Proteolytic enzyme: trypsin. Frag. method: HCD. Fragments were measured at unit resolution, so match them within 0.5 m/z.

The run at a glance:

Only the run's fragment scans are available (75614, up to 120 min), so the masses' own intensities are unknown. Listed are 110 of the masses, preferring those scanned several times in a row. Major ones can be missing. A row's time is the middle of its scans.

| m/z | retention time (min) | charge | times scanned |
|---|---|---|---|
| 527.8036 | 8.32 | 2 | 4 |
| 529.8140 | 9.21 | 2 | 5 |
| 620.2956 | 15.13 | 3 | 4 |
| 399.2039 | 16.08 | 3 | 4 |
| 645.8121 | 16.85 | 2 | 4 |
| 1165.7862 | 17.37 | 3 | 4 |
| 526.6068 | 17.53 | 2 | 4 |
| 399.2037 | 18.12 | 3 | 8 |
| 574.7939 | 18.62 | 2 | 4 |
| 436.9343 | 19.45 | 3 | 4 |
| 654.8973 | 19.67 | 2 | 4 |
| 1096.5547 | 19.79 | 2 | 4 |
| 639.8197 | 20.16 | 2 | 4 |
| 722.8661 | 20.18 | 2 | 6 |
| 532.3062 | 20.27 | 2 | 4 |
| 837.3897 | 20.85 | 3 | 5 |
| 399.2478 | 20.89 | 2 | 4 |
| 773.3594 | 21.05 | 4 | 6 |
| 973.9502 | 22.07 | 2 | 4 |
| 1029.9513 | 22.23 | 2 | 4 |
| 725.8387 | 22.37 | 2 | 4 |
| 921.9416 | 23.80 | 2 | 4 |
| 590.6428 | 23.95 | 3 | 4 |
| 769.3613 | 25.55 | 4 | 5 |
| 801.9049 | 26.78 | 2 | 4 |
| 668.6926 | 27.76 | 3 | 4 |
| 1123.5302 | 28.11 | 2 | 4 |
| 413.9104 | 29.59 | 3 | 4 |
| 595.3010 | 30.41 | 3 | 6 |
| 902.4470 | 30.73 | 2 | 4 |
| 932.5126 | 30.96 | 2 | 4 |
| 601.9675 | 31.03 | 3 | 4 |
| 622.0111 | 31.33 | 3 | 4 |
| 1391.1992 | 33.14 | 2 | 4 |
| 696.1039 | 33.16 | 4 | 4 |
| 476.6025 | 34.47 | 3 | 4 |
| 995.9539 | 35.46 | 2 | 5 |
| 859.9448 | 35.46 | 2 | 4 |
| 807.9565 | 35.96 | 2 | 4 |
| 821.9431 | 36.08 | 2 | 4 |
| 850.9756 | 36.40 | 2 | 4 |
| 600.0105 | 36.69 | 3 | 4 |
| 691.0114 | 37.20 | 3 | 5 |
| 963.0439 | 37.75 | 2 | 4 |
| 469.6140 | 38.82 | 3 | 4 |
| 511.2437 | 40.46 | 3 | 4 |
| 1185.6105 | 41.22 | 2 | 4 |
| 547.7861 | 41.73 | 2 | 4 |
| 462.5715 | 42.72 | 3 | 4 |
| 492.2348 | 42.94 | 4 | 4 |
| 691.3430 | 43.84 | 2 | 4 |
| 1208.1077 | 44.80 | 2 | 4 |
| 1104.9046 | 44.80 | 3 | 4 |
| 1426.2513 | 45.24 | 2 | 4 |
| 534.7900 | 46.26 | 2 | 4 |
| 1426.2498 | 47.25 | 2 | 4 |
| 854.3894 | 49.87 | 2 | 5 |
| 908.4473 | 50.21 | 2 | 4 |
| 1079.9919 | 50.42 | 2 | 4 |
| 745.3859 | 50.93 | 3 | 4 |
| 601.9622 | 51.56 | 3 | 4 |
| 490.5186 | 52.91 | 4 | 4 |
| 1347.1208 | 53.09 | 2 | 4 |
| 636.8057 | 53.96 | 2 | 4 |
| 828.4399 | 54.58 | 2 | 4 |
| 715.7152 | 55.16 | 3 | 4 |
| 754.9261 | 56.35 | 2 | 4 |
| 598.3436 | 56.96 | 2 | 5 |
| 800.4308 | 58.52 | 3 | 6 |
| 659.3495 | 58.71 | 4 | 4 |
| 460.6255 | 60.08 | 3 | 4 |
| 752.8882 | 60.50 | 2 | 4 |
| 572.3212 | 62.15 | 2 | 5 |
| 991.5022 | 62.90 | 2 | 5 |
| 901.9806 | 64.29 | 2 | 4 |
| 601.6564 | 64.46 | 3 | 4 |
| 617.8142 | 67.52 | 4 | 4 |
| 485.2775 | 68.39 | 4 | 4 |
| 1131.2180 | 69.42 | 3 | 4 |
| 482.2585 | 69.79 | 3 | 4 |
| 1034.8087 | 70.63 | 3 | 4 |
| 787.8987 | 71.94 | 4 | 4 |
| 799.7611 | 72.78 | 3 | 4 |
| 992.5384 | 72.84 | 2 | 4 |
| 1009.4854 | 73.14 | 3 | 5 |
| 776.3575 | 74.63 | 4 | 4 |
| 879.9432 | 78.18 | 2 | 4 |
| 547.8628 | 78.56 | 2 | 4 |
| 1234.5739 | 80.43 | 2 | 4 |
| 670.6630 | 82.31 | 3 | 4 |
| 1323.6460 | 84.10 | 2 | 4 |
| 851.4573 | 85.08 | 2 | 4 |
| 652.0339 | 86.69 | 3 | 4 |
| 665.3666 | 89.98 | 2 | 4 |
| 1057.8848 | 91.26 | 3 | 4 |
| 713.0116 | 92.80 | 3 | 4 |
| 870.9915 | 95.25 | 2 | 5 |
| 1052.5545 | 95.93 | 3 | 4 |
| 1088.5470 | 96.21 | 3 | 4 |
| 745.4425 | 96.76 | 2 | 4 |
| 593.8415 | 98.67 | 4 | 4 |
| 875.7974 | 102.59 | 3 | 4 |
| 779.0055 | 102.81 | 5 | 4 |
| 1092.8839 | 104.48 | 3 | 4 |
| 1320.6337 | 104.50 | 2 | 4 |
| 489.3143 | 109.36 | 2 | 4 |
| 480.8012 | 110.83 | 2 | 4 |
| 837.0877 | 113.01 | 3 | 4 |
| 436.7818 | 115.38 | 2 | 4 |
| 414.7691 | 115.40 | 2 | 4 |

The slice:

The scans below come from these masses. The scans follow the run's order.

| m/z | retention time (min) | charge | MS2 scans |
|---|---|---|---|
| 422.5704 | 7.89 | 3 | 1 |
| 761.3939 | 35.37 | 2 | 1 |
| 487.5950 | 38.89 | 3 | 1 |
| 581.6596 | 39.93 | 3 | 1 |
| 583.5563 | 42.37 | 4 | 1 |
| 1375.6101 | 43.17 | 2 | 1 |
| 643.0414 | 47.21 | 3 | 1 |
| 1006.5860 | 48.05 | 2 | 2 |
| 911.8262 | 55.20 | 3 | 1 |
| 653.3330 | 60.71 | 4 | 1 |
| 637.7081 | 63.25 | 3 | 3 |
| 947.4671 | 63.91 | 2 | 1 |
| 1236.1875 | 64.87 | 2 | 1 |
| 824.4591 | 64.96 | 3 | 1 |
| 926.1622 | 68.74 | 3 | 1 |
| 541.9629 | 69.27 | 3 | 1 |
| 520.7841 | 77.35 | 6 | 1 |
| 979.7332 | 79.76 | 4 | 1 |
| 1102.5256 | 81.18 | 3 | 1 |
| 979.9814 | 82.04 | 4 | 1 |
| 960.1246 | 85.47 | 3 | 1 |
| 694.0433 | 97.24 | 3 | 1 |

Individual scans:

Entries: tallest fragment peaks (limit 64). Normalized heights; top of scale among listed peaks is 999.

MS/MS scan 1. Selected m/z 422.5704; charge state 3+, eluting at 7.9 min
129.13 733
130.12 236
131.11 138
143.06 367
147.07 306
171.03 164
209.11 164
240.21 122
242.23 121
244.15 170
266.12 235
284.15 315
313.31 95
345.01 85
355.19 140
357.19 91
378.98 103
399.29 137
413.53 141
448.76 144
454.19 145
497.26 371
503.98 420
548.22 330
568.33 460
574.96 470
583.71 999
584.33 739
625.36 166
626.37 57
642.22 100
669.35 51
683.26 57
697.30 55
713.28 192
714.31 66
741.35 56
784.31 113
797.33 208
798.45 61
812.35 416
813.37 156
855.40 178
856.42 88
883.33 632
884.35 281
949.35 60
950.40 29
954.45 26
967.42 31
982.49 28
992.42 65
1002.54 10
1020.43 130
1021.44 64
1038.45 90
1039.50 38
Top candidate: VAERLNEVAHK, probability 99%
Assigned peaks: 129.13 = y1-H2O, 143.06 = a2, 147.07 = y1, 171.03 = b2, 266.12 = y2-H2O, 284.15 = y2, 355.19 = y3, 454.19 = y4, 548.22 = y9++, 574.96 = y10-H2O++, 583.71 = y10++, 683.26 = b6, 697.30 = y6, 812.35 = b7, 813.37 = b7 isotope, 982.49 = b9

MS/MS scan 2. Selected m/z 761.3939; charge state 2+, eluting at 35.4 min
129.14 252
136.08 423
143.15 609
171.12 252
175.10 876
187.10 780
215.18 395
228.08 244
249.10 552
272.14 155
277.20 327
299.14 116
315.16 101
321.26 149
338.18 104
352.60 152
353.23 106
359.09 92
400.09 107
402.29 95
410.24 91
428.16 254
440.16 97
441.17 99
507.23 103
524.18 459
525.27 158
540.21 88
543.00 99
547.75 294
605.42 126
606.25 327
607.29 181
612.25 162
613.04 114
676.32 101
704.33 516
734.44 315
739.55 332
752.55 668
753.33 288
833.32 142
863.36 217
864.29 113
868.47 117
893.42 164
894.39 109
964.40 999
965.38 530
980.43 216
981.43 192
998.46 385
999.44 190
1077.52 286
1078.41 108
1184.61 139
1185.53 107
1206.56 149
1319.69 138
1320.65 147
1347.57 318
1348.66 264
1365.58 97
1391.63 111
Top candidate: LGGAEIARTEWYR, probability 99%
Assigned peaks: 136.08 = immonium Y, 143.15 = a2, 171.12 = b2, 175.10 = y1, 228.08 = b3, 299.14 = b4, 338.18 = y2, 400.09 = a5, 410.24 = b5-H2O, 428.16 = b5, 507.23 = y3-NH3, 524.18 = y3, 525.27 = y3 isotope, 547.75 = y8++, 612.25 = b7, 676.32 = y11++, 752.55 = precursor-H2O++, 893.42 = y6-NH3, 894.39 = y6-NH3 isotope, 964.40 = y7-NH3, 965.38 = y7-NH3 isotope, 980.43 = b10-H2O, 998.46 = b10, 999.44 = b10 isotope, 1077.52 = y8-NH3, 1078.41 = y8-NH3 isotope, 1184.61 = b11, 1185.53 = b11 isotope, 1206.56 = y9-NH3, 1347.57 = b12, 1348.66 = b12 isotope, 1391.63 = y12-NH3

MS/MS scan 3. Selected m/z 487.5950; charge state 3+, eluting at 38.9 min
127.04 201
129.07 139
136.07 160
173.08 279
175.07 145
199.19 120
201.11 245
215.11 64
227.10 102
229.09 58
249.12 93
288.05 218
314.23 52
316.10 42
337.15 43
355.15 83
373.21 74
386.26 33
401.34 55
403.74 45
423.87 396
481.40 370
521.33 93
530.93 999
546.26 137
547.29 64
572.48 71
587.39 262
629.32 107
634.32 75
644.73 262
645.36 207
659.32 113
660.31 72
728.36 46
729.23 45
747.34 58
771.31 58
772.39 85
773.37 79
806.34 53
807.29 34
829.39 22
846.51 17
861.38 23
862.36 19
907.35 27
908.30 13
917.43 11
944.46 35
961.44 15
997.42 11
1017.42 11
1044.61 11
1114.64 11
Top candidate: GDDIVDTVTLTRR, probability 99%
Assigned peaks: 173.08 = b2, 175.07 = y1, 201.11 = b4++, 249.12 = y6+++, 288.05 = b3, 314.23 = y2-NH3, 401.34 = b4, 423.87 = y7++, 481.40 = y8++, 530.93 = y9++, 587.39 = y10++, 629.32 = y5-NH3, 644.73 = y11++, 846.51 = y7, 944.46 = y8-NH3, 961.44 = y8

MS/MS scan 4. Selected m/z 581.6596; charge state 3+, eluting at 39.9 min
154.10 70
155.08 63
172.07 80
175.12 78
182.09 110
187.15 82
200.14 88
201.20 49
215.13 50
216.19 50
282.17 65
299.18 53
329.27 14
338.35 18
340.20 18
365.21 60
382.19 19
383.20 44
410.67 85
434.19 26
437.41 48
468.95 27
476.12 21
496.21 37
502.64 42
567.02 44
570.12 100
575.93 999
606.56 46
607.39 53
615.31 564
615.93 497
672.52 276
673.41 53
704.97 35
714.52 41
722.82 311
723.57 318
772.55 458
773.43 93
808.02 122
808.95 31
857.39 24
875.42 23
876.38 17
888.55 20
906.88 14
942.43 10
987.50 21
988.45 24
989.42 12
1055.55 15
Top candidate: no confident match

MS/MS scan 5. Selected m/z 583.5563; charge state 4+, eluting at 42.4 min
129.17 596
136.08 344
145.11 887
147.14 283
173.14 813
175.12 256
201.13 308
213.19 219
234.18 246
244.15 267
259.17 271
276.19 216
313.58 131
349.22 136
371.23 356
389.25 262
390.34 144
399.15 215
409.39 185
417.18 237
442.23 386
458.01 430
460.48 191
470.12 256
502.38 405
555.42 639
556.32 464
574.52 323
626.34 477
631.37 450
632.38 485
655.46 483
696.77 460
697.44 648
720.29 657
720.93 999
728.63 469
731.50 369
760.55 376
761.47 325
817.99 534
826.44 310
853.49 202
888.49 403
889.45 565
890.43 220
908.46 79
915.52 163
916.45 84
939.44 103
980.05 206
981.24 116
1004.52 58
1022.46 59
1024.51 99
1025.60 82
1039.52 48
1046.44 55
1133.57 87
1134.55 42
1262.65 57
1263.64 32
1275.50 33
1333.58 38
Top candidate: TAAEESGKFRTDVLEAALAHSK, probability 99%
Assigned peaks: 129.17 = y1-H2O, 145.11 = a2, 147.14 = y1, 173.14 = b2, 234.18 = y2, 244.15 = b3, 349.22 = y7++, 371.23 = y3, 442.23 = y4, 502.38 = b5, 555.42 = y5, 626.34 = y6, 696.77 = b13++ or y19+++, 697.44 = y7, 817.99 = b15++, 826.44 = y8, 853.49 = b16++, 915.52 = y17++, 939.44 = y9, 980.05 = y18++, 1275.50 = b12-H2O

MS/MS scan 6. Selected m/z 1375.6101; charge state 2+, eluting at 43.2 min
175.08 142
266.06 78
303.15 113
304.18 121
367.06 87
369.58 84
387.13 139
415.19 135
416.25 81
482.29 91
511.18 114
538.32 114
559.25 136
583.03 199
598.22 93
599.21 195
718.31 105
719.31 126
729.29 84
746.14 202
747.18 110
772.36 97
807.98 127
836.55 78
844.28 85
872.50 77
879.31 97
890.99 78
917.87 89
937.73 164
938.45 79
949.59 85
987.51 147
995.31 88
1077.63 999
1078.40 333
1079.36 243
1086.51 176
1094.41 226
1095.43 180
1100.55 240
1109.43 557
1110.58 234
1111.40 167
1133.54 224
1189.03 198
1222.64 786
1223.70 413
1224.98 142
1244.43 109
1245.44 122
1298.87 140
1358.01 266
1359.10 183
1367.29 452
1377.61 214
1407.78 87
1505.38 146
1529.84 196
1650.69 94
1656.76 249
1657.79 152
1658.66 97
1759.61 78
Top candidate: HQSDDYPHNPNTEDLSQFSYTVR, probability 90%
Assigned peaks: 175.08 = y1, 266.06 = b2, 538.32 = y4, 718.31 = a6, 729.29 = b6-NH3, 746.14 = b6, 747.18 = b6 isotope, 772.36 = y6, 987.51 = y8, 1094.41 = b9, 1095.43 = b9 isotope, 1100.55 = y9, 1650.69 = b14, 1656.76 = y14, 1657.79 = y14 isotope

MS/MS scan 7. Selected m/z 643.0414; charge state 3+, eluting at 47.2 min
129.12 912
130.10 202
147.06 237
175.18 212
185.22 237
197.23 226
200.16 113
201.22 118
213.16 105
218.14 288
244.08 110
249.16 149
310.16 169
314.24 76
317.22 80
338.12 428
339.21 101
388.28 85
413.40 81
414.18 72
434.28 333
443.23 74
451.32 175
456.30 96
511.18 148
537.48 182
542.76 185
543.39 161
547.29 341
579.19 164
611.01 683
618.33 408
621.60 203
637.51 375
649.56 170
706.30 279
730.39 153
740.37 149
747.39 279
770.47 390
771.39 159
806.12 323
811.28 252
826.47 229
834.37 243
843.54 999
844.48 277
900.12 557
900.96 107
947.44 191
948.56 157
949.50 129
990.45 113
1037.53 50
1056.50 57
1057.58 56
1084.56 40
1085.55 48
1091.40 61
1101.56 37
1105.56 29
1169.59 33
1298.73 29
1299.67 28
Top candidate: KISNIREM(+15.99)LPVLEAVAK, probability 99%
Assigned peaks: 129.12 = y1-H2O, 147.06 = y1, 200.16 = y2-H2O, 218.14 = y2, 317.22 = y3, 388.28 = y4, 443.23 = b4, 649.56 = b11++, 706.30 = b12++, 770.47 = b13++, 806.12 = b14++, 826.47 = y8, 843.54 = y15++, 900.12 = y16++, 1084.56 = b9-NH3, 1101.56 = b9

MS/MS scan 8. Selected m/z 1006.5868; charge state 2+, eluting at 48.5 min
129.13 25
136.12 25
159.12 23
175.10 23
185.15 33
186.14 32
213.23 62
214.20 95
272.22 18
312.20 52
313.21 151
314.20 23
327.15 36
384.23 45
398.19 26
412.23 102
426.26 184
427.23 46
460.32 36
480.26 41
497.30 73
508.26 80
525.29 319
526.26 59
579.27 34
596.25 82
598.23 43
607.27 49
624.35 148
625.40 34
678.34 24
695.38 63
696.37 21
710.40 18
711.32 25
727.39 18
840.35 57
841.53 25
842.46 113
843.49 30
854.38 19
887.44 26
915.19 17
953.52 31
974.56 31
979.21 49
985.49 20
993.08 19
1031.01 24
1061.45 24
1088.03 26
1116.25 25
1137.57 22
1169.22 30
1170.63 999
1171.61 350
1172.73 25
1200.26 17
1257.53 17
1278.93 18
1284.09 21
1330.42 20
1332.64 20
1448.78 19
Top candidate: none found

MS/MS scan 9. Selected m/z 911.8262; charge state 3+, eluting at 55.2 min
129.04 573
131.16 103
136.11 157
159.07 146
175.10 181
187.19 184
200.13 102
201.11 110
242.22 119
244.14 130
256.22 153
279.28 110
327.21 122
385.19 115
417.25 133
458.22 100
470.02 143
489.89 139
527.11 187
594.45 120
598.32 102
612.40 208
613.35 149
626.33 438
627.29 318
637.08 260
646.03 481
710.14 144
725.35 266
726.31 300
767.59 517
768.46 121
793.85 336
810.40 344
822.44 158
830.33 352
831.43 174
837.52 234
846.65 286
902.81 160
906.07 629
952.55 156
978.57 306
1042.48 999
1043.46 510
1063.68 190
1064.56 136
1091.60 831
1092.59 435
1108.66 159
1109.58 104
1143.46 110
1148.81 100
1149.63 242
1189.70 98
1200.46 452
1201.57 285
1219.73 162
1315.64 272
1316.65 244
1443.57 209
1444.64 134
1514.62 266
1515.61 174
Top candidate: ITGTARPLPAIKAQDGTPDWNLIER, probability 99%
Assigned peaks: 159.07 = immonium W, 175.10 = y1, 187.19 = b4++ or a2, 244.14 = a3, 417.25 = y3, 489.89 = b10++, 626.33 = y5-H2O, 646.03 = b13++, 710.14 = b14++, 767.59 = b15++, 810.40 = b8, 830.33 = y6, 831.43 = y6 isotope, 837.52 = b17-H2O++, 846.65 = b17++, 906.07 = precursor-H2O+++, 952.55 = b19++, 978.57 = b10, 1042.48 = y8, 1043.46 = y8 isotope, 1091.60 = b11, 1092.59 = b11 isotope, 1143.46 = y9, 1200.46 = y10, 1201.57 = y10 isotope, 1219.73 = b12, 1315.64 = y11, 1316.65 = y11 isotope, 1443.57 = y12, 1444.64 = y12 isotope, 1514.62 = y13, 1515.61 = y13 isotope

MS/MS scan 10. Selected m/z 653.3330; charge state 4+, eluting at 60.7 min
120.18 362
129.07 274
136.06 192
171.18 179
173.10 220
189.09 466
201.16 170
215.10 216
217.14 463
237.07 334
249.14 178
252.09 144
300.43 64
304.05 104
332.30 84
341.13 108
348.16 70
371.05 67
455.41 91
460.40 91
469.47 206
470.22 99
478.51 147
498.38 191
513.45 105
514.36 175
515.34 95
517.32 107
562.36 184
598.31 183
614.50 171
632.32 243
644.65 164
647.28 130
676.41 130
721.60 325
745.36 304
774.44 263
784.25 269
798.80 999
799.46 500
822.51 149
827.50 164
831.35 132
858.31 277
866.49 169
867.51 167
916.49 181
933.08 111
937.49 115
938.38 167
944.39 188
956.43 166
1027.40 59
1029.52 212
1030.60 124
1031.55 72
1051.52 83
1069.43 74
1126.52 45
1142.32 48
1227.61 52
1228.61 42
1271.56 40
Top candidate: SEMTPREIVSELDKHIIGQDNAK, probability 99%
Assigned peaks: 129.07 = y1-H2O, 189.09 = a2, 201.16 = y2-NH3, 217.14 = b2, 332.30 = y3, 348.16 = b3, 498.38 = y9++, 562.36 = y10++, 632.32 = y6, 676.41 = y12++, 721.60 = y19+++, 745.36 = y7, 784.25 = y14++, 798.80 = y21+++ or b21+++, 831.35 = b7, 858.31 = y8, 916.49 = a8, 944.39 = b8

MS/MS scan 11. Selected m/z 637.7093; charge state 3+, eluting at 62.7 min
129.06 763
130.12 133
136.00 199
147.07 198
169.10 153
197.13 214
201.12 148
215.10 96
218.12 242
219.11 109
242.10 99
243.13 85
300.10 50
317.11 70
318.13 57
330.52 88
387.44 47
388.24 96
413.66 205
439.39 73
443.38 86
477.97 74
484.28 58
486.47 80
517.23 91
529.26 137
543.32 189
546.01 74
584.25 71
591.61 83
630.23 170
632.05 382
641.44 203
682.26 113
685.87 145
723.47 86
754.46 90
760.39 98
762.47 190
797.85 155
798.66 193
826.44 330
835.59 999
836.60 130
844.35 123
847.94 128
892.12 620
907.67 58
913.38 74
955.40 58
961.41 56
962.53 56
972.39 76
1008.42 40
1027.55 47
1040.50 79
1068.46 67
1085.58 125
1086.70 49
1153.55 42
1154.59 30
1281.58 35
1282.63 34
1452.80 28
Against scan 7, this peptide measures about 16.00 Da lighter. Recurring here: that scan's b4, y1, y2, y3, y4 and y8. Shifted by that mass, divided by the ion's charge: scan 7's b9 to 1085.58, b11++ to 641.44, b13++ to 762.47, b14++ to 797.85, y15++ to 835.59.
Top candidate: KISNIREMLPVLEAVAK, probability 99%
Assigned peaks: 129.06 = y1-H2O, 147.07 = y1, 201.12 = y2-NH3, 218.12 = y2, 242.10 = b2, 300.10 = y3-NH3, 317.11 = y3, 388.24 = y4, 413.66 = y8++, 443.38 = b4, 477.97 = b8-H2O++, 517.23 = y5, 543.32 = b9++, 630.23 = y6, 632.05 = precursor-H2O+++, 641.44 = b11++, 762.47 = b13++, 797.85 = b14++, 826.44 = y8, 835.59 = y15++, 847.94 = b15++, 892.12 = y16++, 955.40 = b8-NH3, 972.39 = b8, 1068.46 = b9-NH3, 1085.58 = b9, 1086.70 = b9 isotope, 1281.58 = b11, 1282.63 = b11 isotope

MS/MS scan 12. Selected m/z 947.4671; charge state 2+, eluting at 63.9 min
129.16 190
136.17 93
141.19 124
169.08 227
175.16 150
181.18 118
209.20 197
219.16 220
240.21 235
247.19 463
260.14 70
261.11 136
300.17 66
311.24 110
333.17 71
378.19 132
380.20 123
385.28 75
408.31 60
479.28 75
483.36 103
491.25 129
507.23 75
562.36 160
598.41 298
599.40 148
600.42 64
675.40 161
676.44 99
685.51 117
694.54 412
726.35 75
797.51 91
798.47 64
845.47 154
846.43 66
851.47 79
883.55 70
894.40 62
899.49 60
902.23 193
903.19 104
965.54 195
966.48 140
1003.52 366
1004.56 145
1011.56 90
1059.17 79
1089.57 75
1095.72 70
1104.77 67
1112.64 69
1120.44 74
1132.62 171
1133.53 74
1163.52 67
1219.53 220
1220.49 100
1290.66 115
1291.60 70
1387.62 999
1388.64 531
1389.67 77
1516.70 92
Top candidate: VFMQ(+0.98)PASEGTGIIAGGAMR, probability 95%
Assigned peaks: 175.16 = y1, 219.16 = a2, 247.19 = b2, 378.19 = b3, 479.28 = a4, 491.25 = y5, 507.23 = b4, 562.36 = y6, 675.40 = y7 or b6, 685.51 = y15-H2O++, 694.54 = y15++, 845.47 = y9, 846.43 = y9 isotope, 1003.52 = y11, 1004.56 = y11 isotope, 1089.57 = b11-NH3, 1132.62 = y12, 1133.53 = y12 isotope, 1219.53 = b12 or y13, 1290.66 = y14, 1291.60 = y14 isotope, 1387.62 = y15, 1388.64 = y15 isotope, 1516.70 = y16

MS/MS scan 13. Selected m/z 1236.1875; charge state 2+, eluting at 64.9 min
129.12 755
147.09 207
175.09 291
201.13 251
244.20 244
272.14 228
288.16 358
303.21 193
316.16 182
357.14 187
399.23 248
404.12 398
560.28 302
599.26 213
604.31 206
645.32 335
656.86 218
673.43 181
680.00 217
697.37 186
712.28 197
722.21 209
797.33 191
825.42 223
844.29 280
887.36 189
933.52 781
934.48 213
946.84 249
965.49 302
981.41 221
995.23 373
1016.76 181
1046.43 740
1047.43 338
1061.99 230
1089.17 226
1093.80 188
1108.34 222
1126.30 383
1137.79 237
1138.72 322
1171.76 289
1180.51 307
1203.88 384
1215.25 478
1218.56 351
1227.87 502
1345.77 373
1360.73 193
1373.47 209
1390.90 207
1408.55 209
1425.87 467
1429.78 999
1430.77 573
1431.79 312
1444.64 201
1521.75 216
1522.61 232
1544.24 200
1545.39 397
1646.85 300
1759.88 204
Top candidate: AGVKAGDIITSLNGKPLNSFAELR, probability 90%
Assigned peaks: 129.12 = b2, 175.09 = y1, 288.16 = y2, 399.23 = a5 or y3-H2O, 599.26 = b7, 673.43 = y12++, 712.28 = b8, 722.21 = y6, 797.33 = a9, 825.42 = b9, 1046.43 = y9, 1047.43 = y9 isotope, 1345.77 = y12, 1425.87 = b15, 1522.61 = b16, 1646.85 = y15, 1759.88 = y16

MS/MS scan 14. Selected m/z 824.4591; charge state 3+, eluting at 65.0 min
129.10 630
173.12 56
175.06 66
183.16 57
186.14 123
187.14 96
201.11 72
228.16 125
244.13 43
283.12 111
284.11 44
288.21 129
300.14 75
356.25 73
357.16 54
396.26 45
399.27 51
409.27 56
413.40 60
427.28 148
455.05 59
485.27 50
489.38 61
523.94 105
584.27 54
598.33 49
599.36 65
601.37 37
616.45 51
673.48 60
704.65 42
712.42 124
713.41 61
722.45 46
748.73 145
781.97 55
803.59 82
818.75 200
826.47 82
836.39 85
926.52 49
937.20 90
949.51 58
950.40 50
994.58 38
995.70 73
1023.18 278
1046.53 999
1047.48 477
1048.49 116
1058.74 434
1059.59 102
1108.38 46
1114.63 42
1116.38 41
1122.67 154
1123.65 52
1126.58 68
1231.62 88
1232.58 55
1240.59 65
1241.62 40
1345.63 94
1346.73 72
Same neutral mass as scan 13, in a different charge state and at about the same time. Shared peaks include scan 13's b7, b8, y1, y2, y6, y9, y12 and y12++.
Top candidate: AGVKAGDIITSLNGKPLNSFAELR, probability 99%
Assigned peaks: 129.10 = b2, 175.06 = y1, 228.16 = b3, 288.21 = y2, 300.14 = b7++, 356.25 = b4, 409.27 = b5-H2O, 413.40 = b9++, 427.28 = b5, 523.94 = y9++, 599.36 = b7, 616.45 = y11++, 673.48 = y12++, 712.42 = b8, 722.45 = y6, 748.73 = y21+++, 836.39 = y7, 926.52 = b10, 937.20 = y17++, 949.51 = y8, 994.58 = y18++, 1023.18 = y19++, 1046.53 = y9, 1047.48 = y9 isotope, 1058.74 = y20++, 1122.67 = y21++, 1126.58 = b12, 1231.62 = y11, 1232.58 = y11 isotope, 1240.59 = b13, 1241.62 = b13 isotope, 1345.63 = y12, 1346.73 = y12 isotope

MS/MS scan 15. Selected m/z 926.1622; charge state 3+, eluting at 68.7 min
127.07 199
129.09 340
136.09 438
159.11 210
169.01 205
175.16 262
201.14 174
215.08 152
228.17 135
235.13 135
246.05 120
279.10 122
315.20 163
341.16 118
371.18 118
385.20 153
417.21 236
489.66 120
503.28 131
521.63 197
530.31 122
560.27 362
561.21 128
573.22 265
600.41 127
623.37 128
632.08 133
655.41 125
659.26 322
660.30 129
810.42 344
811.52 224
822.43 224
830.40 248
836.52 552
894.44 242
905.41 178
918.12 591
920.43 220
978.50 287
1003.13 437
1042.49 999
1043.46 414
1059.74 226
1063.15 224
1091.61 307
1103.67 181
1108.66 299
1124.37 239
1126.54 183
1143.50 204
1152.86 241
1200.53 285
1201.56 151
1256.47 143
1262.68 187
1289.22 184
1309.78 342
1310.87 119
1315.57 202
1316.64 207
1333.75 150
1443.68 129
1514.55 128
Against scan 9, this peptide measures about 43.01 Da heavier. The peaks in common include scan 9's y3, y6, y8, y9, y10, y11, y12 and y13. Moved by the same mass: scan 9's b12 to 1262.68.
Top candidate: ITGTARPLPAIK(+43.01)AQDGTPDWNLIER, probability 90%
Assigned peaks: 159.11 = immonium W, 175.16 = y1, 215.08 = b2, 417.21 = y3, 489.66 = b10++, 530.31 = y4, 600.41 = b6 or y15+++, 632.08 = b12++, 810.42 = b8, 811.52 = b8 isotope, 830.40 = y6, 920.43 = precursor-H2O+++, 978.50 = b10, 1042.49 = y8, 1043.46 = y8 isotope, 1091.61 = b11, 1124.37 = b21++, 1126.54 = y9-NH3, 1143.50 = y9, 1200.53 = y10, 1201.56 = y10 isotope, 1262.68 = b12, 1315.57 = y11, 1333.75 = b13, 1443.68 = y12, 1514.55 = y13

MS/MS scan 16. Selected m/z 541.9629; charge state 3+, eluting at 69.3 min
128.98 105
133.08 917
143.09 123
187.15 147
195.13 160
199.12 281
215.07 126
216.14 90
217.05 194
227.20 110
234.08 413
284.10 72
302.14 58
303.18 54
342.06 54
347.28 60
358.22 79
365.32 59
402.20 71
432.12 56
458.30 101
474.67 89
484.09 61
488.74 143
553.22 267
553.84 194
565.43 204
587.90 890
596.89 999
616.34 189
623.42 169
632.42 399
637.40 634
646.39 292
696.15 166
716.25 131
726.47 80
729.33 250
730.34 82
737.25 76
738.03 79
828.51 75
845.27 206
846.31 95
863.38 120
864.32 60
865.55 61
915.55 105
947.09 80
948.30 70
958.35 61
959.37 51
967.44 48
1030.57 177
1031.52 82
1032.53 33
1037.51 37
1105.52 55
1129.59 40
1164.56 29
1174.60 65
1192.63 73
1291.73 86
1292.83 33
Top candidate: ILDDLRHLESVVTN, probability 99%
Assigned peaks: 133.08 = y1, 199.12 = a2, 217.05 = y2-NH3, 227.20 = b2, 234.08 = y2, 342.06 = b3, 488.74 = b8++, 553.22 = b9++, 587.90 = b10-H2O++, 596.89 = b10++, 637.40 = b11-H2O++, 646.39 = b11++, 696.15 = b12++, 726.47 = b6, 863.38 = b7, 864.32 = b7 isotope, 1037.51 = y9-NH3, 1105.52 = b9, 1174.60 = b10-H2O, 1192.63 = b10, 1291.73 = b11, 1292.83 = b11 isotope

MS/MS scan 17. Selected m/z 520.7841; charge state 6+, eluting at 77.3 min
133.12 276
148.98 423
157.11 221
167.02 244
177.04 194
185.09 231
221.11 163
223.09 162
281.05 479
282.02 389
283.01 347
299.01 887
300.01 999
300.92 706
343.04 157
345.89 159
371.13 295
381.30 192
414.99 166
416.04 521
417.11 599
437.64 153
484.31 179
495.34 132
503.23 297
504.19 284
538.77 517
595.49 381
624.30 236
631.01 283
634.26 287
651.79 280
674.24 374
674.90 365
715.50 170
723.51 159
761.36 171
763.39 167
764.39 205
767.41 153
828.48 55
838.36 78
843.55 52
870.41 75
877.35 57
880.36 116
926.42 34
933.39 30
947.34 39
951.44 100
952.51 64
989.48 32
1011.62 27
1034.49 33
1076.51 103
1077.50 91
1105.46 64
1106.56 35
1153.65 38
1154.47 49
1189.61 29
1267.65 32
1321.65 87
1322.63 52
Top candidate: IADALASAAGHLDDLPGALSALSDLHAHKLR, probability 99%
Assigned peaks: 157.11 = a2 or y1-H2O, 167.02 = b2-H2O, 185.09 = b2, 300.01 = b3, 371.13 = b4, 381.30 = y6++, 416.04 = y3, 437.64 = y7++, 484.31 = b5, 495.34 = y8++, 538.77 = y9++, 595.49 = y10++, 624.30 = y5, 631.01 = y11++, 674.24 = y12++, 761.36 = y6, 843.55 = y16++, 989.48 = y8, 1076.51 = y9, 1189.61 = y10, 1321.65 = b14, 1322.63 = b14 isotope

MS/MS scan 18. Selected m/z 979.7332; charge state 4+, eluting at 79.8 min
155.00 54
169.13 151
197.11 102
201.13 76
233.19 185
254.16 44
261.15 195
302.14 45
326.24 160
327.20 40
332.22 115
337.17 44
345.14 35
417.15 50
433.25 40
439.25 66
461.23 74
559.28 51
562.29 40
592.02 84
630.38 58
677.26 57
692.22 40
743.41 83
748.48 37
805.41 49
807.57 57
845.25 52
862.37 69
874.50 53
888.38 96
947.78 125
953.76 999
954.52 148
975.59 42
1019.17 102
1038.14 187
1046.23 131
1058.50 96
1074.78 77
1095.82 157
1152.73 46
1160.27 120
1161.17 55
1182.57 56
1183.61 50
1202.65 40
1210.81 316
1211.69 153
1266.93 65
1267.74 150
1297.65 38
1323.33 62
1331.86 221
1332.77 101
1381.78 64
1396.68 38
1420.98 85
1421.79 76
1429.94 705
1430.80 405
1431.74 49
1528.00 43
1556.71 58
Top candidate: FLAETDQGPVPVEITEVEDDHVVVDGNHMLAGQNLK, probability 99%
Assigned peaks: 233.19 = a2, 261.15 = b2, 332.22 = b3, 433.25 = a4, 461.23 = b4, 559.28 = y5, 562.29 = b5, 592.02 = y11++, 630.38 = y6, 677.26 = b6, 743.41 = y7, 748.48 = y14++, 805.41 = b7, 807.57 = y22+++, 862.37 = b8, 874.50 = y8, 888.38 = y24+++, 953.76 = y26+++, 1019.17 = y28+++, 1038.14 = y29+++, 1046.23 = y19++, 1058.50 = b10, 1095.82 = y20++, 1160.27 = y21++, 1182.57 = y11, 1183.61 = y11 isotope, 1210.81 = y22++, 1297.65 = y12, 1331.86 = y24++, 1396.68 = y13, 1420.98 = y26-H2O++, 1429.94 = y26++, 1528.00 = y28++

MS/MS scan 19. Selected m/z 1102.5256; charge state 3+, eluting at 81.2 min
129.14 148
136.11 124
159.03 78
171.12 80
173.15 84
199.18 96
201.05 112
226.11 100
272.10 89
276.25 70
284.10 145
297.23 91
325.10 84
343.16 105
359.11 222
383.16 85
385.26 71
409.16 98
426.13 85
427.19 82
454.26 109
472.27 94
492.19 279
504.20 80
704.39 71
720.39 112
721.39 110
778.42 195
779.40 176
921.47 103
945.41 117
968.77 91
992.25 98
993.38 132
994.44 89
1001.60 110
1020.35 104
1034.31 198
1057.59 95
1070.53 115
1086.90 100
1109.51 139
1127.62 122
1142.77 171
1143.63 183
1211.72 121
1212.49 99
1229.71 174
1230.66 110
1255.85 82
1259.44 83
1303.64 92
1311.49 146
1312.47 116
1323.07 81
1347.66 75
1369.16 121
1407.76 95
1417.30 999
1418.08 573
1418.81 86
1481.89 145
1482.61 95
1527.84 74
Top candidate: IGTAEPDYGALYEGRNPGFYVEANPMPTFK with an M+1 precursor, probability 50%; or IGTAEPDYGALYEGRN(+0.98)PGFYVEANPMPTFK, probability 30%
Assigned peaks under the best match: 136.11 = immonium Y, 171.12 = b2, 272.10 = b3, 276.25 = y2-H2O, 325.10 = b4-H2O, 343.16 = b4, 472.27 = b5, 492.19 = y4, 720.39 = y6, 945.41 = y25+++, 1034.31 = y9, 1070.53 = b11-H2O, 1086.90 = b20++, 1109.51 = y19++, 1229.71 = y22++, 1311.49 = y23++, 1417.30 = y25++, 1481.89 = y26++, 1482.61 = y13-H2O

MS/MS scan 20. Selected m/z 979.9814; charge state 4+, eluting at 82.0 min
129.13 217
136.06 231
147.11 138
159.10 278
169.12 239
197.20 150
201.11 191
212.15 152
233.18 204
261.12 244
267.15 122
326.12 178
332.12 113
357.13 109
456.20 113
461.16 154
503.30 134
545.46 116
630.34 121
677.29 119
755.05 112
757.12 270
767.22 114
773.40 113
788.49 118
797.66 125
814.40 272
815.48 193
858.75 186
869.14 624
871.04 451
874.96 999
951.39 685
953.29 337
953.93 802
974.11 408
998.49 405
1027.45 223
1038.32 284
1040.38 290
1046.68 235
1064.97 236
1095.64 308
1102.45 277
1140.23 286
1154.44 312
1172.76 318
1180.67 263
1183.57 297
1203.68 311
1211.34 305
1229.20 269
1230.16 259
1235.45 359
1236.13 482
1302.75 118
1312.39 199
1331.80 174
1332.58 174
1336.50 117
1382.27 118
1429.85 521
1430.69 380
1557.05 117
Top candidate: FLAETDQGPVPVEITEVEDDHVVVDGNHMLAGQNLK with an M+1 precursor, probability 45%; or FLAETDQGPVPVEITEVEDDHVVVDGN(+0.98)HMLAGQNLK, probability 35%
Assigned peaks under the best match: 129.13 = y1-H2O, 147.11 = y1, 233.18 = a2, 261.12 = b2, 332.12 = b3, 357.13 = y3-NH3, 461.16 = b4, 630.34 = y6, 677.29 = b6, 953.93 = y26+++, 1040.38 = b10-H2O, 1095.64 = y20++, 1211.34 = b22++, 1331.80 = y24++, 1429.85 = y26++

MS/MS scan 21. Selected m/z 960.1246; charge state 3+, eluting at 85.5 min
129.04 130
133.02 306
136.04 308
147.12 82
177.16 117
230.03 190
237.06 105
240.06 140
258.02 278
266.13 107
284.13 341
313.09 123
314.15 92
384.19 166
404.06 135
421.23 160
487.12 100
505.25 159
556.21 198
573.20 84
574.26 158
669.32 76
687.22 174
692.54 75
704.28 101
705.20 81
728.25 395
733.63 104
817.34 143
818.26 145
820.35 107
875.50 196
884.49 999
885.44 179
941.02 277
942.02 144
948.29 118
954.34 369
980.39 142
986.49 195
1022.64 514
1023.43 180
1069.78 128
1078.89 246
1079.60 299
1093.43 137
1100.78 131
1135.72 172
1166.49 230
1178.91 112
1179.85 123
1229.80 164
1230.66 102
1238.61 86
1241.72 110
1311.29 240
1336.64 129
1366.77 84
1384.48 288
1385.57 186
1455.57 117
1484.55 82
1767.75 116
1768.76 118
Top candidate: QEYTSLLYIPSQAPWDMWNRDHK, probability 99%
Assigned peaks: 129.04 = y1-H2O, 136.04 = immonium Y, 147.12 = y1, 230.03 = a2, 240.06 = b2-H2O, 258.02 = b2, 266.13 = y2-H2O, 284.13 = y2, 404.06 = b3-NH3, 421.23 = b3, 669.32 = y5, 692.54 = y10++, 704.28 = b6-H2O, 728.25 = y11++, 817.34 = b7-H2O, 818.26 = b7-NH3, 820.35 = y20+++, 875.50 = y14-H2O++, 884.49 = y14++, 941.02 = y15++, 954.34 = precursor-H2O+++, 980.39 = b8-H2O, 986.49 = y7, 1022.64 = y16++, 1078.89 = y17++, 1093.43 = b9-H2O, 1135.72 = y18++, 1178.91 = y19++, 1229.80 = y20++, 1311.29 = y21++, 1366.77 = b22++ or y22-H2O++, 1384.48 = y10, 1385.57 = y10 isotope, 1455.57 = y11, 1767.75 = y14, 1768.76 = y14 isotope

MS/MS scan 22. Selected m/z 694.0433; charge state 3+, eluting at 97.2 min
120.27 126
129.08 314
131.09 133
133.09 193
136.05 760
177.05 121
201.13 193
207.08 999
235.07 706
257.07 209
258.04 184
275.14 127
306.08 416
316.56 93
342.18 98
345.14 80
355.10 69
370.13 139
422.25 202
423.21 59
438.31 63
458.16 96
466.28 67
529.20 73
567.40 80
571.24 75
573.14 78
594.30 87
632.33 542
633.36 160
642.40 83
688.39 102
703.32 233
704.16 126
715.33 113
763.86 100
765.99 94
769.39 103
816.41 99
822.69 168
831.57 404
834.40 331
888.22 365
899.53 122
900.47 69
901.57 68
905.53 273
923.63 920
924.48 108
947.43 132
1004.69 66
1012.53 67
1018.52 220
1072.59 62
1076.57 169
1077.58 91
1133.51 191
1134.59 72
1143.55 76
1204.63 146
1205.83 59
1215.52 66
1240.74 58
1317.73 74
Top candidate: AYALSEQLKEIMAPLFQK, probability 99%
Assigned peaks: 129.08 = y1-H2O, 136.05 = immonium Y, 207.08 = a2, 235.07 = b2, 257.07 = y2-H2O, 275.14 = y2, 306.08 = b3, 316.56 = y5++, 422.25 = y3, 423.21 = y3 isotope, 567.40 = b10++, 594.30 = y10-NH3++ or y10-H2O++, 632.33 = y5, 633.36 = y5 isotope, 688.39 = precursor-H2O+++, 703.32 = y6, 704.16 = y6 isotope, 816.41 = y7-H2O, 831.57 = y14++, 834.40 = y7, 888.22 = y15++, 923.63 = y16++, 947.43 = y8, 1004.69 = b9, 1076.57 = y9, 1077.58 = y9 isotope, 1133.51 = b10, 1134.59 = b10 isotope, 1204.63 = y10, 1317.73 = y11

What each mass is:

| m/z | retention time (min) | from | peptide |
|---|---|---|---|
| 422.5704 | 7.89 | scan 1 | VAERLNEVAHK |
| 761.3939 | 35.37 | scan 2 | LGGAEIARTEWYR |
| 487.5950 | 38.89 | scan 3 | GDDIVDTVTLTRR |
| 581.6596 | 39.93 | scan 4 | unknown |
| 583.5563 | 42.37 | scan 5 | TAAEESGKFRTDVLEAALAHSK |
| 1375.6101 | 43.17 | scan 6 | HQSDDYPHNPNTEDLSQFSYTVR |
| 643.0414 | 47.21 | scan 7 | KISNIREM(+15.99)LPVLEAVAK |
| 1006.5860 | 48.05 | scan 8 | unknown |
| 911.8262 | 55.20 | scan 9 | ITGTARPLPAIKAQDGTPDWNLIER |
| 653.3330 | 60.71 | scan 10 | SEMTPREIVSELDKHIIGQDNAK |
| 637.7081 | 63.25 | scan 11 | KISNIREMLPVLEAVAK |
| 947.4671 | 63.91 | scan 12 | VFMQ(+0.98)PASEGTGIIAGGAMR |
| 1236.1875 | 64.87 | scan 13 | AGVKAGDIITSLNGKPLNSFAELR |
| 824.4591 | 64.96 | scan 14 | AGVKAGDIITSLNGKPLNSFAELR |
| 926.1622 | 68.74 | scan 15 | ITGTARPLPAIK(+43.01)AQDGTPDWNLIER |
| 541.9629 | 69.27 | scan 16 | ILDDLRHLESVVTN |
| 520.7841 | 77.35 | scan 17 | IADALASAAGHLDDLPGALSALSDLHAHKLR |
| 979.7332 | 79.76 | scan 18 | FLAETDQGPVPVEITEVEDDHVVVDGNHMLAGQNLK |
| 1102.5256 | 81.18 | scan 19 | IGTAEPDYGALYEGRNPGFYVEANPMPTFK with an M+1 precursor (uncertain) |
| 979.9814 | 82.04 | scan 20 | FLAETDQGPVPVEITEVEDDHVVVDGNHMLAGQNLK with an M+1 precursor (only a guess) |
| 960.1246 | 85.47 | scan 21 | QEYTSLLYIPSQAPWDMWNRDHK |
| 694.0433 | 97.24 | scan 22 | AYALSEQLKEIMAPLFQK |